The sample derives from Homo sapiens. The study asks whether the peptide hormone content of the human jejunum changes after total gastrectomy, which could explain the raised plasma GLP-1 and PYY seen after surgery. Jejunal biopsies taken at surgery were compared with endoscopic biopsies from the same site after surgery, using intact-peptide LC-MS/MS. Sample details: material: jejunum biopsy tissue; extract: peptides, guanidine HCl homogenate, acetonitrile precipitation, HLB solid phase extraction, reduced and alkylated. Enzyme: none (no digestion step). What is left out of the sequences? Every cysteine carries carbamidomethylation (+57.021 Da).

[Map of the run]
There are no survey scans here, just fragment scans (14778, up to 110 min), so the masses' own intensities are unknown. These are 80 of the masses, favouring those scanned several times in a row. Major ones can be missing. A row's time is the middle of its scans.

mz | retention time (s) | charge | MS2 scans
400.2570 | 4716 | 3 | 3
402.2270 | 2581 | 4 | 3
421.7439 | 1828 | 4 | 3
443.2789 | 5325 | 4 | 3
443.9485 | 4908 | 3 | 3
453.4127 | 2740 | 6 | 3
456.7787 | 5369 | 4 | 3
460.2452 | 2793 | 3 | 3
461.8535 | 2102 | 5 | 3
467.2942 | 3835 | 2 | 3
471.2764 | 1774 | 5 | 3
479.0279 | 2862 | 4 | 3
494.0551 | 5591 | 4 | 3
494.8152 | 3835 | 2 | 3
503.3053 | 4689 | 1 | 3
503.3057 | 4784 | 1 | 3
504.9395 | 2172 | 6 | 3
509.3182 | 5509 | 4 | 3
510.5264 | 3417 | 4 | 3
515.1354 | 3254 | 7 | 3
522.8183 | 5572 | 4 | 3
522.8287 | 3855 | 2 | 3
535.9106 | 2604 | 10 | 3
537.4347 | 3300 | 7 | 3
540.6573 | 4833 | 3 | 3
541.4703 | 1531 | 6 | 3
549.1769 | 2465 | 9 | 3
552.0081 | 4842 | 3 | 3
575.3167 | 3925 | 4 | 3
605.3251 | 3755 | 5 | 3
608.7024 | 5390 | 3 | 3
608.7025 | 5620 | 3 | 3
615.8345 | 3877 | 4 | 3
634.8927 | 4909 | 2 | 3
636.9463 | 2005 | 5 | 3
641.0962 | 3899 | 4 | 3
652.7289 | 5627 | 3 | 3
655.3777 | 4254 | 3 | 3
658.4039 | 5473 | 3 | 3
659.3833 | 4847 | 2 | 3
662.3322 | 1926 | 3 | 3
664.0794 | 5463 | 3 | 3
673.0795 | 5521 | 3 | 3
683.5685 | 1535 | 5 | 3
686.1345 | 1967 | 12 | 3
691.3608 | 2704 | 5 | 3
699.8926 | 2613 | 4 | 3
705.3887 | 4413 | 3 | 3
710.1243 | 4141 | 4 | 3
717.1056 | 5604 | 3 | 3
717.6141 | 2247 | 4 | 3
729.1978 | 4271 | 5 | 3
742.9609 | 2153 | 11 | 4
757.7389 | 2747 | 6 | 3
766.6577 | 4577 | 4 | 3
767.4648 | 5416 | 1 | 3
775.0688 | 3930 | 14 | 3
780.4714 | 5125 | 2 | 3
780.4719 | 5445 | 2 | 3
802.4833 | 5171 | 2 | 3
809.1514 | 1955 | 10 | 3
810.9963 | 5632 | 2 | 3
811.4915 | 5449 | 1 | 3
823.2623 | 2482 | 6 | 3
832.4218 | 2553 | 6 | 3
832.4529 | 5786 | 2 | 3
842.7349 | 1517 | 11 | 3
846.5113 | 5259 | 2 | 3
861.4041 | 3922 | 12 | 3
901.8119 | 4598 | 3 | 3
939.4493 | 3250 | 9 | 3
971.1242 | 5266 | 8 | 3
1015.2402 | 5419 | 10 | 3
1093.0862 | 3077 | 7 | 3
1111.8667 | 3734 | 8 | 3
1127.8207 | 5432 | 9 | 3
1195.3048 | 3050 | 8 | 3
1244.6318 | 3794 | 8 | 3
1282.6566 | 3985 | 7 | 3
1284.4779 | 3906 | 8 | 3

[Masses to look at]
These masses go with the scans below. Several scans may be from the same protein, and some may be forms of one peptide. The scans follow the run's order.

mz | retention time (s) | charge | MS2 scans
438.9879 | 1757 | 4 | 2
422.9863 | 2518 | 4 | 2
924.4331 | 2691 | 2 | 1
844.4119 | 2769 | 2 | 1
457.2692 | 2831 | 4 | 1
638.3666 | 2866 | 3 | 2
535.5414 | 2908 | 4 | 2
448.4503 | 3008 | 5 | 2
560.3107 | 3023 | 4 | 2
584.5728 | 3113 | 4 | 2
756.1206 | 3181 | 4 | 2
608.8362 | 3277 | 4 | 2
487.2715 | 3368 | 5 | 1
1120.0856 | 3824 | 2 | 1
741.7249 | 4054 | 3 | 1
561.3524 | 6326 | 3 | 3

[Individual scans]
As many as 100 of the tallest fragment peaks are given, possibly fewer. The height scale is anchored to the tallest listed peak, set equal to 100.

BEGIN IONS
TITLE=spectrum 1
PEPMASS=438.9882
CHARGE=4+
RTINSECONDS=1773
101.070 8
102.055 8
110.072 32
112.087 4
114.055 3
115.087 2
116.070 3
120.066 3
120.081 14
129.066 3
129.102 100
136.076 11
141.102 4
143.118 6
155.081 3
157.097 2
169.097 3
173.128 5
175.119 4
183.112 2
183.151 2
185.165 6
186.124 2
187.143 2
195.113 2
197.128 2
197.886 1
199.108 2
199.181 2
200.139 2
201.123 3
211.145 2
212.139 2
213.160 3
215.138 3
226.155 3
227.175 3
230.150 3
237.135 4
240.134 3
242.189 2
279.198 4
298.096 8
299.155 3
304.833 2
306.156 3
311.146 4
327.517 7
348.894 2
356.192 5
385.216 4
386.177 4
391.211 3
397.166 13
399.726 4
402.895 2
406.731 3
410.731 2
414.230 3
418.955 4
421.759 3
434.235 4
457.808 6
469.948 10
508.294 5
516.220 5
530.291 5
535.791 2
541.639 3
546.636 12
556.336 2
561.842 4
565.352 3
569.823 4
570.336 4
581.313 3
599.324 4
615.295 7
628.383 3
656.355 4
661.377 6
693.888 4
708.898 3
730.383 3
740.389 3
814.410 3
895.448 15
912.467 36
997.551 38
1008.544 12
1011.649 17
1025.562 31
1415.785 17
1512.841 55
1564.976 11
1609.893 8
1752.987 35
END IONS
Peptide call: KGPLQHHNLLVCHVT
Confidence: 0.99
Close rivals: n/a
Labelled peaks: 912.467 -> b(8), 110.072 -> imm(H), 1025.562 -> b(9), 895.448 -> b(8)-NH3, 397.166 -> internal VCH, 1008.544 -> b(9)-NH3, 102.055 -> y(1)-H2O, 101.070 -> imm(Q), 615.295 -> y(5), 661.377 -> b(6), 516.220 -> y(4), 356.192 -> y(3), 569.823 -> b(10)²⁺, 399.726 -> b(7)²⁺, 201.123 -> y(2)-H2O, 169.097 -> b(2)-NH3, 391.211 -> b(7)-NH3²⁺, 120.066 -> y(1), 304.833 -> b(8)³⁺, 186.124 -> b(2)

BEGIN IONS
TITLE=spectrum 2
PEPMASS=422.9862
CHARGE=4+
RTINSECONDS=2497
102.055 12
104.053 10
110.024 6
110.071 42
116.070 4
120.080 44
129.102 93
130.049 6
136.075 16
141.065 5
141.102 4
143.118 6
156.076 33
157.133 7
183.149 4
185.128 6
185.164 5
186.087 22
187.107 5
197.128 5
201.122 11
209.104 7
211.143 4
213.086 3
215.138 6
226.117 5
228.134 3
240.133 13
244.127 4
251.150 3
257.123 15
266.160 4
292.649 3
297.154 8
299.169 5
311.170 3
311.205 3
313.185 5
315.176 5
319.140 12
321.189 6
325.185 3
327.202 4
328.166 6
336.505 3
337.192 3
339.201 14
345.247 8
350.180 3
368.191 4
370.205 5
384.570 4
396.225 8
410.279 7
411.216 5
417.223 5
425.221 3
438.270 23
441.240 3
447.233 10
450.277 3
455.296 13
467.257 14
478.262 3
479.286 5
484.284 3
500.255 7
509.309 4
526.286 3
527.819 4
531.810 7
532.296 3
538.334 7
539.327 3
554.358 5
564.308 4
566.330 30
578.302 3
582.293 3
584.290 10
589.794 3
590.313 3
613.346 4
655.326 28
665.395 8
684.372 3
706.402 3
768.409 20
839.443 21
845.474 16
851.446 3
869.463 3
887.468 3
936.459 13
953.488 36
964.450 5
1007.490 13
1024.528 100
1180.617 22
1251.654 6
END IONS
Peptide call: [Gln->pyro-Glu]-QKVVAGVANALAHKYH
Confidence: 0.99
Close rivals: n/a
Labelled peaks: 1024.528 -> y(9), 110.071 -> imm(H), 953.488 -> y(8), 156.076 -> y(1), 566.330 -> b(6), 655.326 -> y(5), 438.270 -> b(4), 186.087 -> internal AN, 1180.617 -> y(11), 839.443 -> y(7), 768.409 -> y(6), 136.075 -> imm(Y), 257.123 -> internal ANA, 339.201 -> b(3), 936.459 -> y(8)-NH3, 1007.490 -> y(9)-NH3, 240.133 -> b(2), 319.140 -> y(2), 584.290 -> y(4), 447.233 -> y(3), 665.395 -> b(7), 209.104 -> internal AH, 500.255 -> internal AHKY, 157.133 -> internal AL-CO, 538.334 -> a(6), 1251.654 -> y(12), 321.189 -> b(3)-H2O, 185.128 -> internal AL, 328.166 -> y(5)²⁺, 299.169 -> internal NAL, 417.223 -> b(9)-NH3²⁺, 370.205 -> internal ANAL, 327.202 -> internal VVAG, 509.309 -> b(5), 266.160 -> internal HK, 582.293 -> y(11)-NH3²⁺, 311.205 -> a(3), 228.134 -> internal VAG, 292.649 -> y(4)²⁺, 450.277 -> internal LAHK

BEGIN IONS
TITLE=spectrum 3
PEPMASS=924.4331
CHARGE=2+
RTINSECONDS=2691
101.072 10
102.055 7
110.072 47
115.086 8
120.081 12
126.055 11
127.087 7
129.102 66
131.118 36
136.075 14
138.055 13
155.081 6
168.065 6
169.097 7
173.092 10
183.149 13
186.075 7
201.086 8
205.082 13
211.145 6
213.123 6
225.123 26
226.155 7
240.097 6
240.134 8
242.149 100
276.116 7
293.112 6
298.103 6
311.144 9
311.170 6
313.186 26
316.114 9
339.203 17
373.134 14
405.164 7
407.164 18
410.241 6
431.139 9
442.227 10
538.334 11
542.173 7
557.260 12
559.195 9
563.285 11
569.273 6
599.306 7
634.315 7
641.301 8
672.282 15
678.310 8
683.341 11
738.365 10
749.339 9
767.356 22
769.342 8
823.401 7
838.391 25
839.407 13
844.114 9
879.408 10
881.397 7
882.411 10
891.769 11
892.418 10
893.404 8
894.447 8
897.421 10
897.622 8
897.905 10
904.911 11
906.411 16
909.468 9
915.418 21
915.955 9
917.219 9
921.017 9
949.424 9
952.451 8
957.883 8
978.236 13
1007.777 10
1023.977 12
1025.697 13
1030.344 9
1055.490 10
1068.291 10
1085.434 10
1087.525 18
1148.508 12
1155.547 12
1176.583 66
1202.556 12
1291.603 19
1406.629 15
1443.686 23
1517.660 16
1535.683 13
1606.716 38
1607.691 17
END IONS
Peptide call: LQAEDDPLQAKAYEADA
Confidence: 0.99
Close rivals: n/a
Labelled peaks: 242.149 -> b(2), 1176.583 -> y(11), 1606.716 -> y(15), 225.123 -> b(2)-NH3, 313.186 -> b(3), 838.391 -> y(8), 1443.686 -> b(13), 767.356 -> y(7), 915.418 -> parent-H2O²⁺, 1291.603 -> y(12), 339.203 -> internal PLQ, 1517.660 -> y(14)-H2O, 1406.629 -> y(13), 672.282 -> b(6), 136.075 -> imm(Y), 1535.683 -> y(14), 205.082 -> y(2), 557.260 -> b(5), 538.334 -> internal PLQAK, 101.072 -> imm(Q), 882.411 -> b(8), 442.227 -> b(4), 316.114 -> internal AED, 949.424 -> y(9)-NH3, 431.139 -> internal AEDD, 749.339 -> y(7)-H2O, 769.342 -> b(7), 276.116 -> y(3), 405.164 -> y(4), 102.055 -> imm(E), 298.103 -> internal AED-H2O

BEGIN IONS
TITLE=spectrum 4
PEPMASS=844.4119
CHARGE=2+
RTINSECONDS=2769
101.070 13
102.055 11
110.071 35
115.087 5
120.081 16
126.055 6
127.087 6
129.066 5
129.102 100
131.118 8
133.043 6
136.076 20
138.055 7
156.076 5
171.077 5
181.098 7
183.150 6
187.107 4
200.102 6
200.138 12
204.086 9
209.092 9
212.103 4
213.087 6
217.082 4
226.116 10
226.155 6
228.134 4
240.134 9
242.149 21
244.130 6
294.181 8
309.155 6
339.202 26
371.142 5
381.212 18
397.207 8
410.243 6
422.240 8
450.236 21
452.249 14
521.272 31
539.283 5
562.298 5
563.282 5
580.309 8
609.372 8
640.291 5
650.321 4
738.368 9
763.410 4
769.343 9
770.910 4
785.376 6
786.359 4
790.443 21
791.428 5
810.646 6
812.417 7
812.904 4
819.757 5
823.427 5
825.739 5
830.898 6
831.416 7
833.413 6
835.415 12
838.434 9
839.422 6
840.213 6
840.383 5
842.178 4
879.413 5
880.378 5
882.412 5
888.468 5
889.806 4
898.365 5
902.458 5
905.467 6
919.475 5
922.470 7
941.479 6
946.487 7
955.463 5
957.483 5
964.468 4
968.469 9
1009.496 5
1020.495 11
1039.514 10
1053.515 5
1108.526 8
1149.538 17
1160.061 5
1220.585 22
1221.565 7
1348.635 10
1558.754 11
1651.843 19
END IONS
Peptide call: EPLQAEDDPLQAKAY
Confidence: 0.99
Close rivals: n/a
Labelled peaks: 521.272 -> b(5)-H2O, 339.202 -> internal PLQ, 1220.585 -> y(11), 450.236 -> b(4)-H2O, 790.443 -> y(7), 136.076 -> imm(Y), 381.212 -> y(3), 1149.538 -> y(10), 452.249 -> y(4), 101.070 -> imm(Q), 835.415 -> parent-H2O²⁺, 1558.754 -> y(14), 102.055 -> a(1), 1020.495 -> y(9), 1348.635 -> y(12), 209.092 -> b(2)-H2O, 609.372 -> internal PLQAKA, 580.309 -> y(5), 1108.526 -> b(10), 905.467 -> y(8), 563.282 -> y(5)-NH3, 880.378 -> b(8)-H2O, 898.365 -> b(8), 539.283 -> b(5), 650.321 -> b(6)-H2O

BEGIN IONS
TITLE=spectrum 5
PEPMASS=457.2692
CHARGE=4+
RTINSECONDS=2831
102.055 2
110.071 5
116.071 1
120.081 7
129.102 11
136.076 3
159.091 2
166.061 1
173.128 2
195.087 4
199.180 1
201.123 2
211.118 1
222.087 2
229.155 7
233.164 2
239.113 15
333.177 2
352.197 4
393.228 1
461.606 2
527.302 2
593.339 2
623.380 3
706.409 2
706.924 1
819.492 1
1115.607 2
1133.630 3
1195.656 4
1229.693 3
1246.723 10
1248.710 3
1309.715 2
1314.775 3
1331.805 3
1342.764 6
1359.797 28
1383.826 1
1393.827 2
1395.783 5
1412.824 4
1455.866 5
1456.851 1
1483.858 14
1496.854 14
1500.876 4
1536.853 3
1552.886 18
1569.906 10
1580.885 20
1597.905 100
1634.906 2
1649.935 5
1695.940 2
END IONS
Peptide call: THILQWLKRVHANPL
Confidence: 0.90
Close rivals: n/a
Labelled peaks: 1597.905 -> b(13), 1580.885 -> b(13)-NH3, 239.113 -> b(2), 1483.858 -> b(12), 1569.906 -> a(13), 229.155 -> y(2), 1455.866 -> a(12), 110.071 -> imm(H), 352.197 -> b(3), 1412.824 -> b(11), 159.091 -> imm(W), 593.339 -> b(5), 211.118 -> a(2)

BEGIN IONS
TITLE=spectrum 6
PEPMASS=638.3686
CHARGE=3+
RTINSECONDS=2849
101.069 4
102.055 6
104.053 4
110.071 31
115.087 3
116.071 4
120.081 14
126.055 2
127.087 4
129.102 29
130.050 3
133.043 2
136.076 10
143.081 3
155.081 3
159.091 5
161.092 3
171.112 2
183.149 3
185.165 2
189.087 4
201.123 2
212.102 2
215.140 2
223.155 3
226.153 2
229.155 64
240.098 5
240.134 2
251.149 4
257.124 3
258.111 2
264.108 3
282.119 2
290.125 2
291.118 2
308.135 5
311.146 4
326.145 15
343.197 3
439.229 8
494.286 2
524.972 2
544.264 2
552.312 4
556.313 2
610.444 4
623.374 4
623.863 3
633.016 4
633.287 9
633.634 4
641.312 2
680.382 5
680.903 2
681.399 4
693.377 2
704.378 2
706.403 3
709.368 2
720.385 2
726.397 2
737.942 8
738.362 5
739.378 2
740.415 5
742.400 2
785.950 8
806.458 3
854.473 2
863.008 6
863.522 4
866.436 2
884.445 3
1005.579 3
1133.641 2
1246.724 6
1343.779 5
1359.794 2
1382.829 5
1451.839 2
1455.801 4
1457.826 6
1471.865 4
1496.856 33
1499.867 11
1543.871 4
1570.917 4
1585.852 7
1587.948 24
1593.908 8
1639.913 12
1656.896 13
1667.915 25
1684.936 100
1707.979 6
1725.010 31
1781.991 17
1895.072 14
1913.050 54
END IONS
Relative to scan 5, this peptide measures about 87.04 Da heavier. The peaks in common include scan 5's y(2). Moved by the same mass: scan 5's b(2) to 326.145 (b(3) here), b(3) to 439.229 (b(4) here), b(5) to 680.382 (b(6) here), b(11) to 1499.867 (b(12) here), b(13) to 1684.936 (b(14) here).
Peptide call: STHILQWLKRVHANPL
Confidence: 0.99
Close rivals: n/a
Labelled peaks: 1684.936 -> b(14), 229.155 -> y(2), 1725.010 -> y(14), 110.071 -> imm(H), 1667.915 -> b(14)-NH3, 1587.948 -> y(13), 1781.991 -> b(15), 326.145 -> b(3), 1499.867 -> b(12), 439.229 -> b(4), 737.942 -> y(12)²⁺, 785.950 -> b(13)²⁺, 1707.979 -> y(14)-NH3, 863.008 -> y(14)²⁺, 1457.826 -> y(12)-NH3, 680.382 -> b(6), 308.135 -> b(3)-H2O, 159.091 -> imm(W), 681.399 -> y(11)²⁺, 1471.865 -> a(12), 251.149 -> internal HI, 552.312 -> b(5), 189.087 -> b(2), 343.197 -> y(3), 623.863 -> b(10)-NH3²⁺, 806.458 -> y(7), 161.092 -> a(2), 223.155 -> internal HI-CO, 212.102 -> internal NP

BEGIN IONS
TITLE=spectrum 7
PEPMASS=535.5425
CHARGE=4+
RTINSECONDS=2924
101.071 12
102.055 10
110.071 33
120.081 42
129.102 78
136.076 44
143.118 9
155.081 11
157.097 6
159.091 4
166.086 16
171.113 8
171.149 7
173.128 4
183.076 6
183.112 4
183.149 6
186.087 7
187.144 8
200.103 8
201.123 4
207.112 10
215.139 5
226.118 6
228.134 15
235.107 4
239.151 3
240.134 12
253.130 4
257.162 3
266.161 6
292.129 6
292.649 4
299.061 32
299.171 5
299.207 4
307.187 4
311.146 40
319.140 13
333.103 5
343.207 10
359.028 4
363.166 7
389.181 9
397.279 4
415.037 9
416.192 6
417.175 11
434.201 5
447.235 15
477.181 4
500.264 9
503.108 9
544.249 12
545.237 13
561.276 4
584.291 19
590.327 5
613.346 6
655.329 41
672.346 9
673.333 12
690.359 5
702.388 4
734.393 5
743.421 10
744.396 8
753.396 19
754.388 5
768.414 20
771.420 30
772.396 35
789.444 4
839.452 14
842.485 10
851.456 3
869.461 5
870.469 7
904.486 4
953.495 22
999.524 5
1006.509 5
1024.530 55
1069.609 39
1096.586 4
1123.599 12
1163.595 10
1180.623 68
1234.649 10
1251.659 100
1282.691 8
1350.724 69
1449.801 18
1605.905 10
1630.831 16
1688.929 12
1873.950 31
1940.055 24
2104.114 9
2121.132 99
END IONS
Relative to scan 2, this peptide measures about 450.23 Da heavier. Shared peaks include that scan's y(4)²⁺, y(5), y(6), y(7), y(8), y(9), y(11) and y(12). Moved by the same mass: scan 2's b(2) to 690.359 (b(6) here).
Peptide call: QAAYQKVVAGVANALAHKYH
Confidence: 0.99
Close rivals: n/a
Labelled peaks: 1251.659 -> y(12), 129.102 -> internal GV-CO, 1350.724 -> y(13), 1180.623 -> y(11), 1024.530 -> y(9), 136.076 -> imm(Y), 655.329 -> y(5), 772.396 -> b(7)-NH3, 110.071 -> imm(H), 771.420 -> b(7)-H2O, 1940.055 -> y(18), 953.495 -> y(8), 768.414 -> y(6), 584.291 -> y(4), 1449.801 -> y(14), 447.235 -> y(3), 228.134 -> internal VAG, 839.452 -> y(7), 319.140 -> y(2), 545.237 -> b(5)-NH3, 544.249 -> b(5)-H2O, 1688.929 -> y(16)-NH3, 101.071 -> a(1), 1123.599 -> y(10), 673.333 -> b(6)-NH3, 417.175 -> b(4)-NH3, 207.112 -> internal AY-CO, 1163.595 -> y(11)-NH3, 143.118 -> internal VA-CO, 672.346 -> b(6)-H2O, 500.264 -> b(10)-NH3²⁺, 1282.691 -> b(13)-H2O, 171.113 -> internal VA, 200.103 -> b(2), 186.087 -> internal AN, 363.166 -> internal AYQ, 292.129 -> internal YQ, 157.097 -> internal GV, 183.076 -> b(2)-NH3, 416.192 -> b(4)-H2O, 266.161 -> internal HK, 734.393 -> b(15)-NH3²⁺, 690.359 -> b(6), 434.201 -> b(4), 999.524 -> b(10)-NH3, 299.171 -> internal NAL, 292.649 -> y(4)²⁺, 789.444 -> y(15)²⁺, 235.107 -> internal AY, 253.130 -> b(3)-H2O, 257.162 -> internal QK

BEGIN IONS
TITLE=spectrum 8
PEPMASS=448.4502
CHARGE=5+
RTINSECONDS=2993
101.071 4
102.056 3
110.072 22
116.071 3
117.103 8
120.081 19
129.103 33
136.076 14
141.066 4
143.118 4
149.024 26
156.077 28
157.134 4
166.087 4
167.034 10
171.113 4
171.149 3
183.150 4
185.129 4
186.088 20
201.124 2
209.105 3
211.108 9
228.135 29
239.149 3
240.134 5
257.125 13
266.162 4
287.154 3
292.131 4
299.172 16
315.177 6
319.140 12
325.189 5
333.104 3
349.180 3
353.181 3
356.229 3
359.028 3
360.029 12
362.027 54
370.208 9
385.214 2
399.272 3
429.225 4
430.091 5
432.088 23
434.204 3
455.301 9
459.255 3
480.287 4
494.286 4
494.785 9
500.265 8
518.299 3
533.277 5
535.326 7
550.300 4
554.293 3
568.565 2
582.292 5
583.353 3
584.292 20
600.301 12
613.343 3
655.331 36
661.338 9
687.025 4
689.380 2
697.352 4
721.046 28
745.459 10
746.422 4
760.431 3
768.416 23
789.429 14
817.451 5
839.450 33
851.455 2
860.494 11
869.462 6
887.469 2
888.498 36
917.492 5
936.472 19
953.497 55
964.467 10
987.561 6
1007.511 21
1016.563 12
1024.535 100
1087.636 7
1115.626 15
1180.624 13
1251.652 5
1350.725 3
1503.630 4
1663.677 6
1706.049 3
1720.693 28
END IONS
Against scan 7, the neutral mass is about 99.07 Da heavier. The peaks in common include that scan's y(5), y(6), y(7), y(8), y(9), y(11), y(12) and y(13). Moved by the same mass: scan 7's b(2) to 299.172 (b(3) here), b(4) to 533.277 (b(5) here), b(6) to 789.429 (b(7) here).
Peptide call: VQAAYQKVVAGVANALAHKYH
Confidence: 0.99
Close rivals: n/a
Labelled peaks: 1024.535 -> y(9), 953.497 -> y(8), 888.498 -> b(8), 655.331 -> y(5), 839.450 -> y(7), 228.135 -> b(2), 156.077 -> y(1), 768.416 -> y(6), 110.072 -> imm(H), 1007.511 -> y(9)-NH3, 584.292 -> y(4), 186.088 -> internal AN, 936.472 -> y(8)-NH3, 299.172 -> b(3), 1115.626 -> b(11), 136.076 -> imm(Y), 789.429 -> b(7), 1180.624 -> y(11), 257.125 -> internal ANA, 319.140 -> y(2), 860.494 -> a(8), 455.301 -> internal QKVV, 370.208 -> b(4), 211.108 -> b(2)-NH3, 661.338 -> b(6), 500.265 -> internal AHKY, 987.561 -> b(9), 533.277 -> b(5), 1251.652 -> y(12), 494.286 -> b(9)²⁺, 157.134 -> internal AL-CO, 266.162 -> internal HK, 185.129 -> internal AL, 101.071 -> imm(Q), 143.118 -> internal VA-CO, 292.131 -> internal YQ, 429.225 -> y(3)-H2O, 171.113 -> internal VA, 353.181 -> b(4)-NH3, 356.229 -> internal QKV, 209.105 -> internal AH, 434.204 -> internal QAAY, 1350.725 -> y(13)

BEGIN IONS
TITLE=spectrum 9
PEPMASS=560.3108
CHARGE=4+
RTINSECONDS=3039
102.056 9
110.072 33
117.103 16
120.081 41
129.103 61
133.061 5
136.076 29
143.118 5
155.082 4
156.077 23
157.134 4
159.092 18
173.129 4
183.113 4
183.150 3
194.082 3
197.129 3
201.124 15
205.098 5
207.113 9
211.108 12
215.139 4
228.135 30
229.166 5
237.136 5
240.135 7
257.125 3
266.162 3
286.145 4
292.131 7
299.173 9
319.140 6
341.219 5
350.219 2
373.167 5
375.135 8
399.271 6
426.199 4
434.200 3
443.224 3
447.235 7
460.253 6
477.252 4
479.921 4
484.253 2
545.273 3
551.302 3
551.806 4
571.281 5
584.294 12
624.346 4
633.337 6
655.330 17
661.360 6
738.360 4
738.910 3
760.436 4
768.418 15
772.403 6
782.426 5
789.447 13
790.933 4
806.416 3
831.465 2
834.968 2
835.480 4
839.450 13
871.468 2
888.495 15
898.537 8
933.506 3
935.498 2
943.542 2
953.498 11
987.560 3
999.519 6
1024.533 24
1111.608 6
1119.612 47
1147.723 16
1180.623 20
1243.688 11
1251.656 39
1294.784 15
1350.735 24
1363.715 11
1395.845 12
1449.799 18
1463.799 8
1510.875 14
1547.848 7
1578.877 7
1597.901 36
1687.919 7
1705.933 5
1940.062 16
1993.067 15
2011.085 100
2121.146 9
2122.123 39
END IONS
Same neutral mass as scan 8, at another charge. The peaks in common include that scan's y(5), y(6), y(7), y(8), y(9), y(11), y(12) and y(13).
Peptide call: VQAAYQKVVAGVANALAHKYH
Confidence: 0.99
Close rivals: n/a
Labelled peaks: 2011.085 -> y(19), 1119.612 -> parent²⁺, 2122.123 -> y(20)-NH3, 1251.656 -> y(12), 110.072 -> imm(H), 228.135 -> b(2), 136.076 -> imm(Y), 1350.735 -> y(13), 1024.533 -> y(9), 156.077 -> y(1), 1180.623 -> y(11), 1449.799 -> y(14), 655.330 -> y(5), 1940.062 -> y(18), 768.418 -> y(6), 888.495 -> b(8), 839.450 -> y(7), 789.447 -> y(15)²⁺, 584.294 -> y(4), 211.108 -> b(2)-NH3, 953.498 -> y(8), 299.173 -> b(3), 447.235 -> y(3), 292.131 -> internal YQ, 319.140 -> y(2), 772.403 -> b(7)-NH3, 1705.933 -> y(16), 477.252 -> y(8)²⁺, 257.125 -> internal ANA, 987.560 -> b(9), 434.200 -> internal QAAY, 266.162 -> internal HK, 871.468 -> b(8)-NH3

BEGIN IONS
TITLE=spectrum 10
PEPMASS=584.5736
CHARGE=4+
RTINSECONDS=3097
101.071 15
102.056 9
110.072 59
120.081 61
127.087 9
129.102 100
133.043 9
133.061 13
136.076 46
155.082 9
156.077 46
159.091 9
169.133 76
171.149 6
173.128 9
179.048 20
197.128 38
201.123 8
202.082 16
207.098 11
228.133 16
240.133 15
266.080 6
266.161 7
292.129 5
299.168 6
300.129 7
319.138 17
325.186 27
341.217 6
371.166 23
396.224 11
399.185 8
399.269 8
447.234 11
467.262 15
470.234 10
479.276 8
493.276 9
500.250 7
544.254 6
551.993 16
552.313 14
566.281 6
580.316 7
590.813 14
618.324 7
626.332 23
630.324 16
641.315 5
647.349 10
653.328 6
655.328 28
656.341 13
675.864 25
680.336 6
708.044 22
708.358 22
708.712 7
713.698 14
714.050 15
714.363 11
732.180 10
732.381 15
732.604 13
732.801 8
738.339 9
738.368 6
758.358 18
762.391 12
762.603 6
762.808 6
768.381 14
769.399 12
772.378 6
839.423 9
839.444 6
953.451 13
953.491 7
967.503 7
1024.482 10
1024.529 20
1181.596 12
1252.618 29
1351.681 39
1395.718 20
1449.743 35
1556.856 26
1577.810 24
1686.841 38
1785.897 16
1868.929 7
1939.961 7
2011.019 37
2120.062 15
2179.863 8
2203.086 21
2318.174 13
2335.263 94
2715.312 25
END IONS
Against scan 8, the neutral mass is about 97.05 Da heavier. Shared peaks include scan 8's y(1), y(2), y(5), y(7), y(8) and y(9). Shifted by that mass: that scan's b(2) to 325.186 (b(3) here), b(3) to 396.224 (b(4) here), b(4) to 467.262 (b(5) here), b(5) to 630.324 (b(6) here).
Peptide call: PVQAAYQKVVAGVANALAHKYH
Confidence: 0.99
Close rivals: n/a
Labelled peaks: 2335.263 -> parent, 169.133 -> a(2), 110.072 -> imm(H), 136.076 -> imm(Y), 156.077 -> y(1), 197.128 -> b(2), 655.328 -> y(5), 325.186 -> b(3), 675.864 -> y(13)²⁺, 626.332 -> y(12)²⁺, 1024.529 -> y(9), 319.138 -> y(2), 228.133 -> internal VAG, 630.324 -> b(6), 467.262 -> b(5), 101.071 -> imm(Q), 590.813 -> y(11)²⁺, 396.224 -> b(4), 447.234 -> y(3), 647.349 -> y(18)³⁺, 493.276 -> b(9)²⁺, 953.491 -> y(8), 580.316 -> parent-NH3⁴⁺, 566.281 -> y(4)-H2O, 839.444 -> y(7)

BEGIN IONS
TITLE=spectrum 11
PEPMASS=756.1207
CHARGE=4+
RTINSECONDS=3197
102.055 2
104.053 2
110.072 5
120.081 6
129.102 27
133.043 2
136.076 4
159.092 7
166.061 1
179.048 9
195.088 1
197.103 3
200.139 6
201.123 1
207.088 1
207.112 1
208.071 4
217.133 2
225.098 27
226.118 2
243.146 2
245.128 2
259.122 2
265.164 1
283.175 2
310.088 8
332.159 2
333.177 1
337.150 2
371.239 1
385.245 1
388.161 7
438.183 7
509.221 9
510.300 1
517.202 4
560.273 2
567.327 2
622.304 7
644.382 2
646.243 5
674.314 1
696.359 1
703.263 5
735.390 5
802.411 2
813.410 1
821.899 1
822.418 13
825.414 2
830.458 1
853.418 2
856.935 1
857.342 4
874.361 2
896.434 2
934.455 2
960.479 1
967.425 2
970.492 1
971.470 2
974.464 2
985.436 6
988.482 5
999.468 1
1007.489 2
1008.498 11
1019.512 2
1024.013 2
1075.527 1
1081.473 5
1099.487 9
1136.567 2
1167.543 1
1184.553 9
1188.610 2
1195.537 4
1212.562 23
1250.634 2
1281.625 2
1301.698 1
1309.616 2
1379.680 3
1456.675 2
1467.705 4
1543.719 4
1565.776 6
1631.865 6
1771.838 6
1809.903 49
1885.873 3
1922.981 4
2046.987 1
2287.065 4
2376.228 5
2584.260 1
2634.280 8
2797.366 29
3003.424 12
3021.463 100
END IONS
Peptide call: SHHFVETFNIKPQDLHKCIARCHF
Confidence: 0.90
Close rivals: n/a
Labelled peaks: 3021.463 -> parent, 1809.903 -> y(14), 2797.366 -> y(22), 225.098 -> b(2), 1212.562 -> b(10), 1099.487 -> b(9), 509.221 -> b(4), 1565.776 -> b(13), 985.436 -> b(8), 120.081 -> imm(F), 1081.473 -> b(9)-H2O, 110.072 -> imm(H), 1922.981 -> y(15), 1467.705 -> y(23)²⁺, 1195.537 -> b(10)-NH3, 197.103 -> a(2), 1456.675 -> y(11), 133.043 -> imm(C(cam)), 337.150 -> y(5)-NH3²⁺, 102.055 -> imm(E), 896.434 -> y(14)-H2O²⁺, 967.425 -> b(8)-H2O, 207.088 -> b(2)-H2O

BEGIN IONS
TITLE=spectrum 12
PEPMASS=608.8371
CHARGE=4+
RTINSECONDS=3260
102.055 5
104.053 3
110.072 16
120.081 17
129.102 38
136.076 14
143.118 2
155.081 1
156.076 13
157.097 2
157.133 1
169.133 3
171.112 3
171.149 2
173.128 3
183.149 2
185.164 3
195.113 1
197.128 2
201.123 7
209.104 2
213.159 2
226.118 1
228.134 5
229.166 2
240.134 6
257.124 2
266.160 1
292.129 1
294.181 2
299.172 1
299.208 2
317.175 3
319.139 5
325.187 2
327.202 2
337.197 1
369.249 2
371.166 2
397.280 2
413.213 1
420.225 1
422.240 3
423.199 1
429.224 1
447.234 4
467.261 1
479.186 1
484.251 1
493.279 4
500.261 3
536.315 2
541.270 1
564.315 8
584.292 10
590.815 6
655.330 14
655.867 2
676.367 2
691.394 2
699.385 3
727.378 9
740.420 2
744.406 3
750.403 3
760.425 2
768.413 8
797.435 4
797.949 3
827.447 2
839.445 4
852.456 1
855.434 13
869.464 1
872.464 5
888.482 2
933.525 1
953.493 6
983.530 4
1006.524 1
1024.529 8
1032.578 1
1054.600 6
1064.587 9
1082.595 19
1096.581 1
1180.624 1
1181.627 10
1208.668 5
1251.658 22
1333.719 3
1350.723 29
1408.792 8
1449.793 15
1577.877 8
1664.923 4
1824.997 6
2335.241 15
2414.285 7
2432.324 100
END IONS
Against scan 10, this peptide measures about 97.05 Da heavier. Recurring here: scan 10's y(1), y(2), y(3), y(5), y(7), y(8), y(9) and y(11)²⁺. Moved by the same mass: scan 10's b(2) to 294.181 (b(3) here), b(3) to 422.240 (b(4) here), b(4) to 493.279 (b(5) here), b(5) to 564.315 (b(6) here), b(6) to 727.378 (b(7) here).
Peptide call: PPVQAAYQKVVAGVANALAHKYH
Confidence: 0.99
Close rivals: n/a
Labelled peaks: 2432.324 -> parent, 129.102 -> internal GV-CO, 1350.723 -> y(13), 1251.658 -> y(12), 1082.595 -> b(10), 110.072 -> imm(H), 2335.241 -> y(22), 1449.793 -> y(14), 136.076 -> imm(Y), 655.330 -> y(5), 855.434 -> b(8), 156.076 -> y(1), 584.292 -> y(4), 727.378 -> b(7), 1064.587 -> b(10)-H2O, 564.315 -> b(6), 1024.529 -> y(9), 768.413 -> y(6), 1408.792 -> b(14), 1577.877 -> y(15), 953.493 -> y(8), 590.815 -> y(11)²⁺, 1054.600 -> a(10), 228.134 -> internal VQ, 319.139 -> y(2), 1664.923 -> b(17), 447.234 -> y(3), 839.445 -> y(7), 797.435 -> b(16)²⁺, 493.279 -> b(5), 983.530 -> b(9), 169.133 -> internal PV-CO, 500.261 -> internal AHKY, 171.112 -> internal VA, 699.385 -> a(7), 422.240 -> b(4), 740.420 -> b(15)²⁺, 197.128 -> internal PV, 325.187 -> internal PVQ, 143.118 -> internal VA-CO, 294.181 -> b(3), 257.124 -> internal ANA, 327.202 -> internal VVAG, 209.104 -> internal AH, 536.315 -> a(6), 157.097 -> internal GV, 266.160 -> internal HK, 299.172 -> internal VQA, 292.129 -> internal YQ, 1180.624 -> y(11), 420.225 -> y(7)²⁺, 195.113 -> b(2), 429.224 -> y(3)-H2O, 337.197 -> internal AHK, 467.261 -> internal PVQAA

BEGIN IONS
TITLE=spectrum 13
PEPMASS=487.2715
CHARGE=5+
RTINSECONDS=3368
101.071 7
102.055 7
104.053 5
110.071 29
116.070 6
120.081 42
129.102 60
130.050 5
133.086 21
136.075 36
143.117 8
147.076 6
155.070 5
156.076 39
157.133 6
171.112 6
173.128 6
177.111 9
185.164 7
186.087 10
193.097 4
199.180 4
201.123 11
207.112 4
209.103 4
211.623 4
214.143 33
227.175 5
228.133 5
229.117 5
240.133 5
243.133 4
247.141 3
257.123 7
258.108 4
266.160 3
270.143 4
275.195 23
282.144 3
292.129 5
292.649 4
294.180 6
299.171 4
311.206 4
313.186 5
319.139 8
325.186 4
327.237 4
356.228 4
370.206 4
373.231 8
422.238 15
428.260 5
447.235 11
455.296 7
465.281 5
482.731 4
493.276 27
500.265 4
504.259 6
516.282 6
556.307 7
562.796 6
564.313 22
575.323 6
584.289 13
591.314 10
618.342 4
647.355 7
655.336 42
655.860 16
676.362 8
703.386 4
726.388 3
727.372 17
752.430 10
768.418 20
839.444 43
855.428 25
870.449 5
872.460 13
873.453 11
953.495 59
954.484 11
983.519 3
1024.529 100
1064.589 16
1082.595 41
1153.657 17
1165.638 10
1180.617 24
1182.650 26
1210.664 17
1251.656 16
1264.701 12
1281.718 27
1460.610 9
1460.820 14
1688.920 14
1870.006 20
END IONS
Same neutral mass as scan 12, in a different charge state, but 2 min later. Recurring here: that scan's y(4), y(5), y(6), y(7), y(8), y(9), y(11) and y(12).
Peptide call: PPVQAAYQKVVAGVANALAHKYH
Confidence: 0.99
Close rivals: n/a
Labelled peaks: 1024.529 -> y(9), 953.495 -> y(8), 839.444 -> y(7), 655.336 -> y(5), 1082.595 -> b(10), 156.076 -> y(1), 136.075 -> imm(Y), 110.071 -> imm(H), 493.276 -> b(5), 855.428 -> b(8), 1180.617 -> y(11), 564.313 -> b(6), 768.418 -> y(6), 727.372 -> b(7), 1251.656 -> y(12), 1064.589 -> b(10)-H2O, 422.238 -> b(4), 1688.920 -> y(16)-NH3, 584.289 -> y(4), 447.235 -> y(3), 186.087 -> internal AN, 319.139 -> y(2), 143.117 -> internal VA-CO, 257.123 -> internal ANA, 101.071 -> imm(Q), 647.355 -> y(18)³⁺, 455.296 -> internal QKVV, 294.180 -> b(3), 171.112 -> internal VA, 504.259 -> y(9)-NH3²⁺, 228.133 -> internal VQ, 465.281 -> a(5), 292.129 -> internal YQ, 325.186 -> internal PVQ, 618.342 -> b(12)-NH3²⁺, 370.206 -> internal VQAA, 299.171 -> internal VQA, 327.237 -> internal KVV, 292.649 -> y(4)²⁺, 356.228 -> internal QKV, 209.103 -> internal AH, 266.160 -> internal HK, 983.519 -> b(9)

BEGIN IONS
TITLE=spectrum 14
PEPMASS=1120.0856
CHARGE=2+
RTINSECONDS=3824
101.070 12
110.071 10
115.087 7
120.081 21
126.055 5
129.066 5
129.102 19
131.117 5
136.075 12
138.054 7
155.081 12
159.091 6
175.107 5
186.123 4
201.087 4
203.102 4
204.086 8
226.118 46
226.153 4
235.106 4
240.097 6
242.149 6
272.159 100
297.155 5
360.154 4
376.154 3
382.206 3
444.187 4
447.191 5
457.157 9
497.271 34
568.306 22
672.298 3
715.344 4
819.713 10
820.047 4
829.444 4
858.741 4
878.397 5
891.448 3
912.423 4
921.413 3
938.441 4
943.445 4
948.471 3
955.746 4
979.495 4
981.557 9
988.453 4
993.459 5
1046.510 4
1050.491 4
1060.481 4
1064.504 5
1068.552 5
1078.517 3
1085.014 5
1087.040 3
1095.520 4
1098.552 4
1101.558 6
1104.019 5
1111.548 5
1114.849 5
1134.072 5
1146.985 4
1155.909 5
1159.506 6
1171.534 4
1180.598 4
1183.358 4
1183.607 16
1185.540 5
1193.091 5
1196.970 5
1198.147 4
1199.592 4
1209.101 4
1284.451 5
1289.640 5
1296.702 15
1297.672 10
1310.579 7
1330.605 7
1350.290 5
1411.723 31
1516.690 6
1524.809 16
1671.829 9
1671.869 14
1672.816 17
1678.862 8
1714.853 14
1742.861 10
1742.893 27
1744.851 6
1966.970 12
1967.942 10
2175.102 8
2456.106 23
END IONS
Peptide call: AGVWLARNLSDIDLM[Oxidation]APQPGV
Confidence: 0.99
Close rivals: n/a
Labelled peaks: 272.159 -> y(3), 497.271 -> y(5), 1411.723 -> b(13), 1742.893 -> b(16), 568.306 -> y(6), 1183.607 -> b(11), 1524.809 -> b(14), 1296.702 -> b(12), 1671.869 -> b(15), 101.070 -> a(2), 981.557 -> b(9), 159.091 -> imm(W), 447.191 -> internal DLM[Oxidation]A, 129.066 -> b(2), 175.107 -> y(2), 297.155 -> internal APQ, 1111.548 -> parent-NH3²⁺, 715.344 -> y(7), 943.445 -> y(9), 444.187 -> internal M[Oxidation]APQ, 382.206 -> y(4)-H2O, 376.154 -> internal DLM[Oxidation]

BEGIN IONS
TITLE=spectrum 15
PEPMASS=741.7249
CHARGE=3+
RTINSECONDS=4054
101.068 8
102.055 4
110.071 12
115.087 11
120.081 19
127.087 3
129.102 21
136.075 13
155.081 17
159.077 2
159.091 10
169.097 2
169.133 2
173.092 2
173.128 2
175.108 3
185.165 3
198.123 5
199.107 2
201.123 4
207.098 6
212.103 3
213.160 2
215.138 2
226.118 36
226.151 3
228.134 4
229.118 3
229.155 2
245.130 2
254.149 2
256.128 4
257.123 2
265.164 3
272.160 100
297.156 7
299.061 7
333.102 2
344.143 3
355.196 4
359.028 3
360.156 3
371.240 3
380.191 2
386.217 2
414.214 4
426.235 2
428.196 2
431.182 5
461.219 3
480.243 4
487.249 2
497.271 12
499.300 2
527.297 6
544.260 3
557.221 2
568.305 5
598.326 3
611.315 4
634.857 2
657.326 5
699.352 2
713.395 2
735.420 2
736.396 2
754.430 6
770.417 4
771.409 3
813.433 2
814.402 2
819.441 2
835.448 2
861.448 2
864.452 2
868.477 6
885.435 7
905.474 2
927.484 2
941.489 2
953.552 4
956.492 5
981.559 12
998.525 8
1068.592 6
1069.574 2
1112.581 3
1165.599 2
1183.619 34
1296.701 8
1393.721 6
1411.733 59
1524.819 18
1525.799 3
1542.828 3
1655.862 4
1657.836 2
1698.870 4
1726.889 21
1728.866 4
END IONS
Compared with scan 14, the neutral mass is about 16.00 Da lighter. The peaks in common include scan 14's b(11), b(12), b(13), b(14), y(2), y(3), y(5) and y(6). Moved by the same mass: scan 14's b(15) to 1655.862, b(16) to 1726.889, y(7) to 699.352.
Peptide call: AGVWLARNLSDIDLMAPQPGV
Confidence: 0.99
Close rivals: n/a
Labelled peaks: 272.160 -> y(3), 1411.733 -> b(13), 226.118 -> internal PQ, 1183.619 -> b(11), 1726.889 -> b(16), 1524.819 -> b(14), 155.081 -> internal PG, 981.559 -> b(9), 497.271 -> y(5), 159.091 -> imm(W), 1296.701 -> b(12), 998.525 -> y(18)²⁺, 297.156 -> internal APQ, 1068.592 -> b(10), 1393.721 -> b(13)-H2O, 527.297 -> b(5), 868.477 -> b(8), 754.430 -> b(7), 198.123 -> internal PQ-CO, 568.305 -> y(6), 1655.862 -> b(15), 228.134 -> b(3), 480.243 -> y(5)-NH3, 414.214 -> b(4), 201.123 -> internal LS, 175.108 -> y(2), 229.118 -> internal DI, 127.087 -> internal PG-CO, 344.143 -> internal DID, 598.326 -> b(6), 360.156 -> internal DLM, 699.352 -> y(7), 173.128 -> internal LS-CO, 169.097 -> internal AP, 426.235 -> b(8)-NH3²⁺, 1165.599 -> b(11)-H2O, 380.191 -> internal PQPG, 245.130 -> internal LM, 499.300 -> a(5), 905.474 -> y(17)²⁺, 386.217 -> a(4), 254.149 -> y(3)-H2O, 428.196 -> internal MAPQ

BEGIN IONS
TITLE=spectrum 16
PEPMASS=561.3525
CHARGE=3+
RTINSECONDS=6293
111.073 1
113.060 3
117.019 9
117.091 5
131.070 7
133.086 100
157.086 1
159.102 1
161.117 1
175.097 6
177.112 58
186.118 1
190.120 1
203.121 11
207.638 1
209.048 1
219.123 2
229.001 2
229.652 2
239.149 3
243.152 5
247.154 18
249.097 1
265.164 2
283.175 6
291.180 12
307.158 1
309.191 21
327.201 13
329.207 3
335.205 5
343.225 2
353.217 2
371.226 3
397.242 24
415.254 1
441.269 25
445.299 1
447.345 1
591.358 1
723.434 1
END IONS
Peptide call: unassigned

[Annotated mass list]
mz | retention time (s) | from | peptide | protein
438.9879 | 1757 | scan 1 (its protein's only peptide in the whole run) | KGPLQHHNLLVCHVT | HLA-DPB1 (rests on one peptide)
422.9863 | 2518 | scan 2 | [Gln->pyro-Glu]-QKVVAGVANALAHKYH | HBB (or a close relative)
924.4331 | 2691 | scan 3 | LQAEDDPLQAKAYEADA | DEFA6
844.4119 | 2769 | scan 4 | EPLQAEDDPLQAKAY | DEFA6
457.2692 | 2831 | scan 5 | THILQWLKRVHANPL | APOB
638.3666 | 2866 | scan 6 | STHILQWLKRVHANPL | APOB
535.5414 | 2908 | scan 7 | QAAYQKVVAGVANALAHKYH | HBB (or a close relative)
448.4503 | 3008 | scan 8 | VQAAYQKVVAGVANALAHKYH | HBB (or a close relative)
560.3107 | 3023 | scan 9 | VQAAYQKVVAGVANALAHKYH | HBB (or a close relative)
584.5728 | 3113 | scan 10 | PVQAAYQKVVAGVANALAHKYH | HBB (or a close relative)
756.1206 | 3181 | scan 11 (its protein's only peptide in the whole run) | SHHFVETFNIKPQDLHKCIARCHF | HAUS6 (rests on one peptide)
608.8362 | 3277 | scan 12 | PPVQAAYQKVVAGVANALAHKYH | HBB (or a close relative)
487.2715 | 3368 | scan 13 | PPVQAAYQKVVAGVANALAHKYH | HBB (or a close relative)
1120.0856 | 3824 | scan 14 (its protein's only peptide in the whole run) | AGVWLARNLSDIDLM[Oxidation]APQPGV | TOMM6 (rests on one peptide)
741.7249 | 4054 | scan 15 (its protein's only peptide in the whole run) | AGVWLARNLSDIDLMAPQPGV | TOMM6 (rests on one peptide)
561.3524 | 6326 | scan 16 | unassigned | -

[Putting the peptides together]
- Scans 2, 7, 8, 9, 10, 12 and 13: 5 peptides of Hemoglobin subunit beta (HBB, P68871). These scans cover residues 125-147 of its 147 residues. 2 of the peptides could also come from a close relative.
- Scans 3 and 4: 2 peptides of Defensin-6 (DEFA6, Q01524). These scans cover residues 20-38 of its 100 residues.
- Scans 5 and 6: 2 peptides of Apolipoprotein B-100 (APOB, P04114). These scans cover residues 391-406 of its 4563 residues.